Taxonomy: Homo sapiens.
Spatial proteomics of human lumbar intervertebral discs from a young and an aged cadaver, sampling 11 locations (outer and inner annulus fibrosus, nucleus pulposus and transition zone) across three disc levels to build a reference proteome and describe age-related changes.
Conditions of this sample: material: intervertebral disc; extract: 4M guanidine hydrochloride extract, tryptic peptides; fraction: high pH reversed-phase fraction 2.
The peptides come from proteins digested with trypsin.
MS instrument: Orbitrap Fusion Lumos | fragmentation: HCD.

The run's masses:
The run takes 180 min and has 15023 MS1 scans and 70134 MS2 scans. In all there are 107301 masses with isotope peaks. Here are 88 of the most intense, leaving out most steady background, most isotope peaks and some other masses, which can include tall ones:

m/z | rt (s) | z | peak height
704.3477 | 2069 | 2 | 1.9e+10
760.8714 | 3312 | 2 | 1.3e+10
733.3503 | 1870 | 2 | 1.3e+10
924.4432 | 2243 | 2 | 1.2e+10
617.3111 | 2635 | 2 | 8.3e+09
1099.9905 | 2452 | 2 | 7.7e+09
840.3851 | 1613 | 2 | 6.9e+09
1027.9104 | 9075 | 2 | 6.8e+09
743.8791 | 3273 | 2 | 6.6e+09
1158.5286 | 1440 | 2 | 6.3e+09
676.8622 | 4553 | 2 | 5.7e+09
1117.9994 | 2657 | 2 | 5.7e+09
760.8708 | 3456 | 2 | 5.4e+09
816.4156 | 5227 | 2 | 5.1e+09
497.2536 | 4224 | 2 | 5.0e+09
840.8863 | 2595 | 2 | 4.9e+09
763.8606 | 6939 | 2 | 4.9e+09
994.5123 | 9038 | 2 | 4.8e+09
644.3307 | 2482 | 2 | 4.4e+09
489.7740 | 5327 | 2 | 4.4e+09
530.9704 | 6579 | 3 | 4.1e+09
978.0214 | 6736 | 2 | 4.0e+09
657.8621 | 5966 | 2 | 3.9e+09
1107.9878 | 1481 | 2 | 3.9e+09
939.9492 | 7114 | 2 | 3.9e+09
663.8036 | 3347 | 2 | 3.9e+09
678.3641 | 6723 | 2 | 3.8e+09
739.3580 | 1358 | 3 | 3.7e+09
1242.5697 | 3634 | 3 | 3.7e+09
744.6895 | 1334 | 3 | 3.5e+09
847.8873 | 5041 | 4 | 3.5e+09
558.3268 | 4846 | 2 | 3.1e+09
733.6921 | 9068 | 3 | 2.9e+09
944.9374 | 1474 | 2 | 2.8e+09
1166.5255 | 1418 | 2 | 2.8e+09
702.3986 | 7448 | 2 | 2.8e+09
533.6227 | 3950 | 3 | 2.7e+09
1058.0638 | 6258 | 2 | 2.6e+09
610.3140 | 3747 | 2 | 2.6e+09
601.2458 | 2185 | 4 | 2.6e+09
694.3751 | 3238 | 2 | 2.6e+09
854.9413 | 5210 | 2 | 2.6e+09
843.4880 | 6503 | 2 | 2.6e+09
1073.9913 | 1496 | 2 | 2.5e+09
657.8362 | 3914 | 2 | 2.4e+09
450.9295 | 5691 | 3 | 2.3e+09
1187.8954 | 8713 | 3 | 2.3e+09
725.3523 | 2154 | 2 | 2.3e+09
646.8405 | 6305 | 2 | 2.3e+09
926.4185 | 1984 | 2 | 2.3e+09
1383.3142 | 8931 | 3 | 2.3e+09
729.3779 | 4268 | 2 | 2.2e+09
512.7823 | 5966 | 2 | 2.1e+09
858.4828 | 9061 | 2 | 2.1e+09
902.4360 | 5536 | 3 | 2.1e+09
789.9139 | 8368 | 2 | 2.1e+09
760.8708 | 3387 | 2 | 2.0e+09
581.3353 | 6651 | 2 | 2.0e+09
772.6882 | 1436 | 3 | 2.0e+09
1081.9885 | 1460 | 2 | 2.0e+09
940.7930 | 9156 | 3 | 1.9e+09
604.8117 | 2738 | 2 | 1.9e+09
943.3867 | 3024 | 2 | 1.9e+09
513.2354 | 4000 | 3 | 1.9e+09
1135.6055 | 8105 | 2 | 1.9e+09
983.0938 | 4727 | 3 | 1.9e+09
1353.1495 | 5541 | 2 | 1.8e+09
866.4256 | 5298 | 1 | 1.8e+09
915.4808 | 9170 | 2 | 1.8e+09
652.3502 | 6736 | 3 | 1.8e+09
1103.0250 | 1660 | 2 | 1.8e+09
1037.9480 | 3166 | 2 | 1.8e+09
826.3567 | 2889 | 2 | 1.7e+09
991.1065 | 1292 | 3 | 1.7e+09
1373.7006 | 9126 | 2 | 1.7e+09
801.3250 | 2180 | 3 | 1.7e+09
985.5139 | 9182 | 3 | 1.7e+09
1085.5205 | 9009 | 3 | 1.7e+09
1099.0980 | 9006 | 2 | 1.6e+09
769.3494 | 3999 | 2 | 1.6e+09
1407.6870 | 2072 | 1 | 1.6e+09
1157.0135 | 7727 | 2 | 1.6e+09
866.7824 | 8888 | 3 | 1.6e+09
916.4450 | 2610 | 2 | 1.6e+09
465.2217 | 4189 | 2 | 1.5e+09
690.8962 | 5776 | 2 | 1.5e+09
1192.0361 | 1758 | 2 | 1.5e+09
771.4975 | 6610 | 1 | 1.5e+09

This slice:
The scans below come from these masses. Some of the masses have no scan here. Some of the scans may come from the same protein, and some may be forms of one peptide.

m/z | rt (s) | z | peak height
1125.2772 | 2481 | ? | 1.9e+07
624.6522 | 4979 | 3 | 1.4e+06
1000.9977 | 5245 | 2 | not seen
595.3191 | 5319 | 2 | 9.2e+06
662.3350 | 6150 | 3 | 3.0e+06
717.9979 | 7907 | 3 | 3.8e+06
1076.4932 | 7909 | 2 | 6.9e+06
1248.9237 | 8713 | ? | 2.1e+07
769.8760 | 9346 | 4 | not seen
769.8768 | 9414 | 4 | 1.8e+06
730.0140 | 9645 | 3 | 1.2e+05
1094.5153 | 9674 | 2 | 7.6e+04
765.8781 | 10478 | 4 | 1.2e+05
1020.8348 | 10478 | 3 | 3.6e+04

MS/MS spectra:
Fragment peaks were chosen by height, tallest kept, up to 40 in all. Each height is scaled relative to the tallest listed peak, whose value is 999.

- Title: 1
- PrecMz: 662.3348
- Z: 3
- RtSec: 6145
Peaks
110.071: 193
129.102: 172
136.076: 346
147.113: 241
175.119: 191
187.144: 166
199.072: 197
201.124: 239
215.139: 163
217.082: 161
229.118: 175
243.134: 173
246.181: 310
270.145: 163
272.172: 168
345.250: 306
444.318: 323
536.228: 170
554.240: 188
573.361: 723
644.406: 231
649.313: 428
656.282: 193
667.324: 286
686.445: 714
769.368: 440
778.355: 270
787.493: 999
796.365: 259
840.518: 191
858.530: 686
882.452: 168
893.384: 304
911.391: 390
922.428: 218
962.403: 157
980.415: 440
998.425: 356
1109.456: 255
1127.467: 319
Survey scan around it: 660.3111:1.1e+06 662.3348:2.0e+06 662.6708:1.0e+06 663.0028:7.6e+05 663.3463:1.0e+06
Likeliest peptide: EVMHGIEDSEATLEVVVK
Est. probability: 99%
Source protein: Aggrecan core protein (ACAN, P16112)
Peak assignments:
m/z 110.071: imm. H
m/z 129.102: y1-H2O
m/z 147.113: y1
m/z 187.144: TL-CO internal
m/z 199.072: SE-H2O internal
m/z 201.124: a2
m/z 215.139: TL internal
m/z 217.082: SE internal
m/z 229.118: b2
m/z 243.134: IE internal
m/z 246.181: y2
m/z 345.250: y3
m/z 444.318: y4
m/z 536.228: b5-H2O
m/z 554.240: b5
m/z 573.361: y5
m/z 649.313: b6-H2O
m/z 667.324: b6
m/z 686.445: y6
m/z 778.355: b7-H2O
m/z 787.493: y7
m/z 796.365: b7
m/z 840.518: y8-H2O
m/z 858.530: y8
m/z 893.384: b8-H2O
m/z 911.391: b8
m/z 980.415: b9-H2O
m/z 998.425: b9
m/z 1109.456: b10-H2O
m/z 1127.467: b10

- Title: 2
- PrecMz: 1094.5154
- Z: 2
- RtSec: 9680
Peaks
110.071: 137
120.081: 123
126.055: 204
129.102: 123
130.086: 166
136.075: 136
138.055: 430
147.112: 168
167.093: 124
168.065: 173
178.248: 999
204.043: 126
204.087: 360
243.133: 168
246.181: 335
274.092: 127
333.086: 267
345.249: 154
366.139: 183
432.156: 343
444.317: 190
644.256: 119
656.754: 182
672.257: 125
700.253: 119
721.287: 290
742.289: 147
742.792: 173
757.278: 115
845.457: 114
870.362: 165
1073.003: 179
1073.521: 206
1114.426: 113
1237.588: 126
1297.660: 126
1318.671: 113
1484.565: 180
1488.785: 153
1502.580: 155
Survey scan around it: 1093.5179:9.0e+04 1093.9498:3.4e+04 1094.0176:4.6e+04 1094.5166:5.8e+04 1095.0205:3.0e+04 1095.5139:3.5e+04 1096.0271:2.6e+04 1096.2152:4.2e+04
Against scan 1, this peptide measures about 203.03 Da heavier. The peaks in common include scan 1's y1, y2, y3 and y4. Shifted by that mass: that scan's b2 to 432.156 (b3 here), b5 to 757.278 (b6 here), b6 to 870.362 (b7 here), b8 to 1114.426 (b9 here).
Likeliest peptide: [Carbamyl]-C[Carbamidomethyl]EVMHGIEDSEATLEVVVK
Est. probability: 90%
Source protein: Aggrecan core protein (ACAN, P16112)
Peak assignments:
m/z 110.071: imm. H
m/z 129.102: y1-H2O
m/z 130.086: y1-NH3
m/z 147.112: y1
m/z 204.043: b1
m/z 243.133: IE internal
m/z 246.181: y2
m/z 333.086: b2
m/z 345.249: y3
m/z 432.156: b3
m/z 444.317: y4
m/z 656.754: b11-H2O^2+
m/z 672.257: a5
m/z 700.253: b5
m/z 742.792: b13-H2O^2+
m/z 757.278: b6
m/z 870.362: b7
m/z 1114.426: b9
m/z 1318.671: y12
m/z 1484.565: b13-H2O
m/z 1488.785: y14
m/z 1502.580: b13

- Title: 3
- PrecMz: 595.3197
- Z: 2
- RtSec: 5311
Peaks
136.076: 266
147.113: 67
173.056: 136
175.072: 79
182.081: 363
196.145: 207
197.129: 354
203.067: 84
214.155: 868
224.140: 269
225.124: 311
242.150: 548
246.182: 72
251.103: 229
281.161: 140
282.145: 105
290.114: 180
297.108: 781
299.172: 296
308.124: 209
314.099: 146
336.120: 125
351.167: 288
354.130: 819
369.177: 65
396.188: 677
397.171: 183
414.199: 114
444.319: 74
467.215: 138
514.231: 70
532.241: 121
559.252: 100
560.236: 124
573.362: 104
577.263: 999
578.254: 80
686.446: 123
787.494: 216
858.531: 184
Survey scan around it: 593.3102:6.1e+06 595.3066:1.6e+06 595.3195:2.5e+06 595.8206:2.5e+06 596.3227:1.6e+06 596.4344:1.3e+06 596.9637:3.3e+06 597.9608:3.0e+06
Relative to scan 1, the neutral mass is about 795.36 Da lighter. The peaks in common include scan 1's y1, y2, y4, y5, y6, y7 and y8. Shifted by that mass: that scan's b9 to 203.067 (b2 here).
Likeliest peptide: DSEATLEVVVK
Est. probability: 90%
Source protein: Aggrecan core protein (ACAN, P16112)
Peak assignments:
m/z 147.113: y1
m/z 175.072: a2
m/z 203.067: b2
m/z 246.182: y2
m/z 314.099: b3-H2O
m/z 444.319: y4
m/z 573.362: y5
m/z 686.446: y6
m/z 787.494: y7
m/z 858.531: y8

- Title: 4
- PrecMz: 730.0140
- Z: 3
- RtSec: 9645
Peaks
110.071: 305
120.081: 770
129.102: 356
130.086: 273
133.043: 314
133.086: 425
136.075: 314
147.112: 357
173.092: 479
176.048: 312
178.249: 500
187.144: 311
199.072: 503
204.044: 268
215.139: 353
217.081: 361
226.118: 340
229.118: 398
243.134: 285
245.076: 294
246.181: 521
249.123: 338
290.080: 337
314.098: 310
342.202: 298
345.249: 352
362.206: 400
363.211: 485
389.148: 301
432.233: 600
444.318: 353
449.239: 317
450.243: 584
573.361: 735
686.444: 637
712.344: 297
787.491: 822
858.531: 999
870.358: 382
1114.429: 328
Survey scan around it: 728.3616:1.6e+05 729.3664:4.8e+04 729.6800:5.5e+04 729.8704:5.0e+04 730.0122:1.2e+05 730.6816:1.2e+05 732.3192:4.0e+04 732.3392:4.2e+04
The same neutral mass and time as scan 2, whose b7, b9, y2, y3 and y4 recur. So it is probably the same peptide, though this scan can't settle it alone.
Likeliest peptide: no reliable match

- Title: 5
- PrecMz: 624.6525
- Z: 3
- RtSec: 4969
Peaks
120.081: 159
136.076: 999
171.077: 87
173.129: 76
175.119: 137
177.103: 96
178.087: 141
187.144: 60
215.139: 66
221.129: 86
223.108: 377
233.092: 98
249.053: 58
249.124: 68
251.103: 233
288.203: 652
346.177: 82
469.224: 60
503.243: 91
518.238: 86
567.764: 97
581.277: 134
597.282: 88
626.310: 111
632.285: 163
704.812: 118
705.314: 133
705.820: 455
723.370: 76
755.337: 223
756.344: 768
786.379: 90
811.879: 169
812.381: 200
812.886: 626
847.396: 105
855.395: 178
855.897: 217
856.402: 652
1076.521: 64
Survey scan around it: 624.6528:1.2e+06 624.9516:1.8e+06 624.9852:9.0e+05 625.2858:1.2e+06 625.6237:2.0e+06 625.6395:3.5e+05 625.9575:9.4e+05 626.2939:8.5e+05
Likeliest peptide: not identified

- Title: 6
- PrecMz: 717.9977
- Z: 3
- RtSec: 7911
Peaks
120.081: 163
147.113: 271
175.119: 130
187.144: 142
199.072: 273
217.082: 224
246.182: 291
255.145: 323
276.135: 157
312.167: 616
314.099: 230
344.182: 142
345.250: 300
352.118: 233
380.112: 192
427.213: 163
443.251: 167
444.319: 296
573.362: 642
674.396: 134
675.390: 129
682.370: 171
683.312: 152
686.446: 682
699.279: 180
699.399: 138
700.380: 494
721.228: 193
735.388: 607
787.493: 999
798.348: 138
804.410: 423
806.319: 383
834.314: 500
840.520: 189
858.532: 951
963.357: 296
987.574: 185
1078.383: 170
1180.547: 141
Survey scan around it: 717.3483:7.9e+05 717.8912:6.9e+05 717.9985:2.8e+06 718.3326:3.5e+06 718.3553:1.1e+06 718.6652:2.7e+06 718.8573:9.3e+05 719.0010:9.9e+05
Against scan 2, this peptide measures about 36.04 Da lighter. The peaks in common include scan 2's y1, y2, y3 and y4. Moved by the same mass: scan 2's b6 to 721.228, b7 to 834.314, b9 to 1078.383.
Likeliest peptide: C[Trioxidation]EVM[Oxidation]HGIEDSEATLEVVVK
Est. probability: 80%
Lower-ranked matches: other - 20%
Source protein: Aggrecan core protein (ACAN, P16112), if the peptide is right
Peak assignments:
m/z 147.113: y1
m/z 199.072: SE-H2O internal
m/z 217.082: SE internal
m/z 246.182: y2
m/z 344.182: TLE internal
m/z 345.250: y3
m/z 352.118: a3
m/z 380.112: b3
m/z 443.251: TLEV internal
m/z 444.319: y4
m/z 573.362: y5
m/z 686.446: y6
m/z 721.228: b6
m/z 787.493: y7
m/z 806.319: a7
m/z 834.314: b7
m/z 840.520: y8-H2O
m/z 858.532: y8
m/z 963.357: b8
m/z 987.574: y9
m/z 1078.383: b9

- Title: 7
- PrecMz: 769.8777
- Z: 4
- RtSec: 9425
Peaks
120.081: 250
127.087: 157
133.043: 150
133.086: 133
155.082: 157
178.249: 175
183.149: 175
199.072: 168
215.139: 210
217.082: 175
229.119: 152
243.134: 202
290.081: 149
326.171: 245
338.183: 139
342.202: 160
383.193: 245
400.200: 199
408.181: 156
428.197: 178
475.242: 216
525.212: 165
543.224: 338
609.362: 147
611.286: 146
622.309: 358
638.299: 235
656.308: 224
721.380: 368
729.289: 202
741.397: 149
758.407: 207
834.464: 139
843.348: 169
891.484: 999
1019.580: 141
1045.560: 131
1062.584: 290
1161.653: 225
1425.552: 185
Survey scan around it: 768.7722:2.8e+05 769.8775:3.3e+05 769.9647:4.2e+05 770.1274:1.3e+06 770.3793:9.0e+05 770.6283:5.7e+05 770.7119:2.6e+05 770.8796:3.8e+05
Likeliest peptide: C[Carbamidomethyl]EVM[Oxidation]HGIEDSEATLEVVVK[Carbamyl]GIVFHYR
Est. probability: 35%
Lower-ranked matches: other - 65%
Source protein: Aggrecan core protein (ACAN, P16112), if the peptide is right
Peak assignments:
m/z 120.081: imm. F
m/z 133.043: a1
m/z 199.072: SE-H2O internal
m/z 215.139: TL internal
m/z 217.082: SE internal
m/z 229.119: EV internal
m/z 243.134: IE internal
m/z 290.081: b2
m/z 338.183: y2
m/z 342.202: LEV internal
m/z 475.242: y3
m/z 622.309: y4
m/z 721.380: y5
m/z 729.289: b13-H2O^2+
m/z 834.464: y6
m/z 843.348: b7
m/z 891.484: y7
m/z 1045.560: y8-NH3
m/z 1062.584: y8
m/z 1161.653: y9

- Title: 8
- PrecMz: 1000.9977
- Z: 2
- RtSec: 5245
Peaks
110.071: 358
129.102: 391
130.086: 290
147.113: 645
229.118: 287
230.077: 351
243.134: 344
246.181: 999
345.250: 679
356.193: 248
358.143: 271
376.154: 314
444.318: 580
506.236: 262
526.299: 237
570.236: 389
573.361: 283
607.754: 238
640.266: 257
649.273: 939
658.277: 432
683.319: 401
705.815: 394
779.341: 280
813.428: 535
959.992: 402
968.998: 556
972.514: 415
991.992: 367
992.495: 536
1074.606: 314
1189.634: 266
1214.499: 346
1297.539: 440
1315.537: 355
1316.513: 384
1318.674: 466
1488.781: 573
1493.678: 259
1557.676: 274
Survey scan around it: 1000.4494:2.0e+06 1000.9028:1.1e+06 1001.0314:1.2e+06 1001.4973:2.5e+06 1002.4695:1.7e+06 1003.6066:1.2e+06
Against scan 1, this peptide measures about 16.00 Da heavier. Recurring here: scan 1's b2, y1, y2, y3, y4 and y5. Shifted by that mass: scan 1's b5 to 570.236, b6 to 683.319.
Likeliest peptide: EVM[Oxidation]HGIEDSEATLEVVVK
Est. probability: 99%
Source protein: Aggrecan core protein (ACAN, P16112)
Peak assignments:
m/z 110.071: imm. H
m/z 129.102: y1-H2O
m/z 130.086: y1-NH3
m/z 147.113: y1
m/z 229.118: b2
m/z 243.134: IE internal
m/z 246.181: y2
m/z 345.250: y3
m/z 358.143: b3-H2O
m/z 376.154: b3
m/z 444.318: y4
m/z 506.236: b5-CH4SO
m/z 570.236: b5
m/z 573.361: y5
m/z 607.754: b11^2+
m/z 649.273: b12-H2O^2+
m/z 658.277: b12^2+
m/z 683.319: b6
m/z 705.815: b13-H2O^2+
m/z 779.341: b14^2+
m/z 813.428: y15^2+
m/z 968.998: p-CH4SO^2+
m/z 991.992: p-H2O^2+
m/z 992.495: p-H2O^2+ M+1
m/z 1074.606: y10
m/z 1189.634: y11
m/z 1214.499: b11
m/z 1297.539: b12-H2O
m/z 1315.537: b12
m/z 1318.674: y12
m/z 1488.781: y14
m/z 1493.678: b14-CH4SO
m/z 1557.676: b14

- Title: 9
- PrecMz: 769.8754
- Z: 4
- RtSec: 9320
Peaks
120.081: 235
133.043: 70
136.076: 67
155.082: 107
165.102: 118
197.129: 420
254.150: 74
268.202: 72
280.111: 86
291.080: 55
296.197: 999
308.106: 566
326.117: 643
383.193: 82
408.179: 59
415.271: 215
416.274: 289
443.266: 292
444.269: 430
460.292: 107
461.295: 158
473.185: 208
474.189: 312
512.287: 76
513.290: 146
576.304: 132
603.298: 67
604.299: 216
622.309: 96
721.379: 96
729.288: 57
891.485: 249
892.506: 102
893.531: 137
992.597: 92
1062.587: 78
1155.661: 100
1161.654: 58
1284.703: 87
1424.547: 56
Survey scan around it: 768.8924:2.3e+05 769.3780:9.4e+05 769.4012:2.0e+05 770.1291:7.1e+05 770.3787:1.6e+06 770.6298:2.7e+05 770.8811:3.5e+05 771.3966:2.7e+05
Likeliest peptide: C[Carbamidomethyl]EVM[Oxidation]HGIEDSEATLEVVVK[Carbamyl]GIVFHYR
Est. probability: 40%
Lower-ranked matches: other - 60%
Source protein: Aggrecan core protein (ACAN, P16112), if the peptide is right
Peak assignments:
m/z 120.081: imm. F
m/z 133.043: a1
m/z 136.076: imm. Y
m/z 604.299: y4-H2O
m/z 622.309: y4
m/z 721.379: y5
m/z 729.288: b13-H2O^2+
m/z 891.485: y7
m/z 1062.587: y8
m/z 1161.654: y9

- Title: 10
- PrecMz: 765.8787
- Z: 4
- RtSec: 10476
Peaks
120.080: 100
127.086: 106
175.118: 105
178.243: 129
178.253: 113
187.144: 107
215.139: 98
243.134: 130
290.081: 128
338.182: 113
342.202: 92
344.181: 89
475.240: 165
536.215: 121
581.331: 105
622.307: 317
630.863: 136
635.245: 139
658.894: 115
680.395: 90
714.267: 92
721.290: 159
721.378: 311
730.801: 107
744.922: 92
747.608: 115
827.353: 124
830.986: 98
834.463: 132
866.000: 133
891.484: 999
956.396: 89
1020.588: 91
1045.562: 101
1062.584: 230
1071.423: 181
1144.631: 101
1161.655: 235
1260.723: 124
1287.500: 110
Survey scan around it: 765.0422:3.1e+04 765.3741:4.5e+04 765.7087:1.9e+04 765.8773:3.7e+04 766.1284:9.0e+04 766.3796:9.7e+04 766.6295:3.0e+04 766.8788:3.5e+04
Likeliest peptide: C[Carbamidomethyl]EVMHGIEDSEATLEVVVK[Carbamyl]GIVFHYR
Est. probability: 90%
Source protein: Aggrecan core protein (ACAN, P16112)
Peak assignments:
m/z 120.080: imm. F
m/z 175.118: y1
m/z 187.144: TL-CO internal
m/z 215.139: TL internal
m/z 243.134: IE internal
m/z 290.081: b2
m/z 338.182: y2
m/z 342.202: LEV internal
m/z 344.181: TLE internal
m/z 475.240: y3
m/z 536.215: b9^2+
m/z 581.331: y9^2+
m/z 622.307: y4
m/z 630.863: y10^2+
m/z 635.245: b11-H2O^2+
m/z 680.395: y11^2+
m/z 714.267: b6
m/z 721.290: b13-H2O^2+
m/z 721.378: y5
m/z 744.922: y12^2+
m/z 827.353: b7
m/z 834.463: y6
m/z 891.484: y7
m/z 956.396: b8
m/z 1045.562: y8-NH3
m/z 1062.584: y8
m/z 1071.423: b9
m/z 1144.631: y9-NH3
m/z 1161.655: y9
m/z 1260.723: y10
m/z 1287.500: b11

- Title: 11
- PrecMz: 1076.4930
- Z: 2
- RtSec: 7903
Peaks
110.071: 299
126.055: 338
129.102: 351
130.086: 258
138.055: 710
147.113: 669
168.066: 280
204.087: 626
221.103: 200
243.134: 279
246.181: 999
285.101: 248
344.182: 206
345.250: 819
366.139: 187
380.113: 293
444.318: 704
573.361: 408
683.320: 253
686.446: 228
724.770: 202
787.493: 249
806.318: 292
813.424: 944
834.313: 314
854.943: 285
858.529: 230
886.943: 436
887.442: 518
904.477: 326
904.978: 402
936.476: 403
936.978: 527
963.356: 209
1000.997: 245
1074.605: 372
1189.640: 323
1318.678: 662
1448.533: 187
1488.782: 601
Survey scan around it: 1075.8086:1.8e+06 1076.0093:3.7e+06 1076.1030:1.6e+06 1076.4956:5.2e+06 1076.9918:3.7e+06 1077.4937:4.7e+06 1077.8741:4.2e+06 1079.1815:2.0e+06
Against scan 8, the neutral mass is about 150.99 Da heavier. Shared peaks include scan 8's y3, y4, y5, y10, y11, y12, y14 and y15^2+. Shifted by that mass: that scan's b2 to 380.113 (b3 here), b6 to 834.313 (b7 here).
Likeliest peptide: C[Trioxidation]EVM[Oxidation]HGIEDSEATLEVVVK
Est. probability: 90%
Source protein: Aggrecan core protein (ACAN, P16112)
Peak assignments:
m/z 110.071: imm. H
m/z 129.102: y1-H2O
m/z 130.086: y1-NH3
m/z 147.113: y1
m/z 243.134: IE internal
m/z 246.181: y2
m/z 285.101: M[Oxidation]H internal
m/z 344.182: TLE internal
m/z 345.250: y3
m/z 380.113: b3
m/z 444.318: y4
m/z 573.361: y5
m/z 686.446: y6
m/z 724.770: b13-H2O^2+
m/z 787.493: y7
m/z 806.318: a7
m/z 813.424: y15^2+
m/z 834.313: b7
m/z 854.943: y16-CH4SO^2+
m/z 858.529: y8
m/z 886.943: y16^2+
m/z 887.442: y16^2+ M+1
m/z 904.477: y17-CH4SO^2+
m/z 904.978: y17-CH4SO^2+ M+1
m/z 936.476: y17^2+
m/z 936.978: y17^2+ M+1
m/z 963.356: b8
m/z 1000.997: y18^2+
m/z 1074.605: y10
m/z 1189.640: y11
m/z 1318.678: y12
m/z 1448.533: b13-H2O
m/z 1488.782: y14

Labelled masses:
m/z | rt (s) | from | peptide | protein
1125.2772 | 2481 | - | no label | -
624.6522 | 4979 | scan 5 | no label | -
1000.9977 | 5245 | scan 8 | EVM[Oxidation]HGIEDSEATLEVVVK | ACAN
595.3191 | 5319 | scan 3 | DSEATLEVVVK | ACAN
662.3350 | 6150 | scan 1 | EVMHGIEDSEATLEVVVK | ACAN
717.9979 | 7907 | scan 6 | C[Trioxidation]EVM[Oxidation]HGIEDSEATLEVVVK (uncertain) | ACAN, if the peptide is right
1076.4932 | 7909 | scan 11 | C[Trioxidation]EVM[Oxidation]HGIEDSEATLEVVVK | ACAN
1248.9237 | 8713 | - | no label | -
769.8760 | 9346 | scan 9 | C[Carbamidomethyl]EVM[Oxidation]HGIEDSEATLEVVVK[Carbamyl]GIVFHYR (only a guess) | ACAN, if the peptide is right
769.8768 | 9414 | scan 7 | C[Carbamidomethyl]EVM[Oxidation]HGIEDSEATLEVVVK[Carbamyl]GIVFHYR (only a guess) | ACAN, if the peptide is right
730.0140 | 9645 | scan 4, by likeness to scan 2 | [Carbamyl]-C[Carbamidomethyl]EVMHGIEDSEATLEVVVK | ACAN
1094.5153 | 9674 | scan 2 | [Carbamyl]-C[Carbamidomethyl]EVMHGIEDSEATLEVVVK | ACAN
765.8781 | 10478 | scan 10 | C[Carbamidomethyl]EVMHGIEDSEATLEVVVK[Carbamyl]GIVFHYR | ACAN
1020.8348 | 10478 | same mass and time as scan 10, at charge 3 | C[Carbamidomethyl]EVMHGIEDSEATLEVVVK[Carbamyl]GIVFHYR | ACAN

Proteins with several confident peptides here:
- Scans 1, 2, 3, 8, 10 and 11: 4 peptides of Aggrecan core protein (ACAN, P16112). These scans cover residues 133-158 of its 2530 residues. Scans 6, 7 and 9 may belong here too.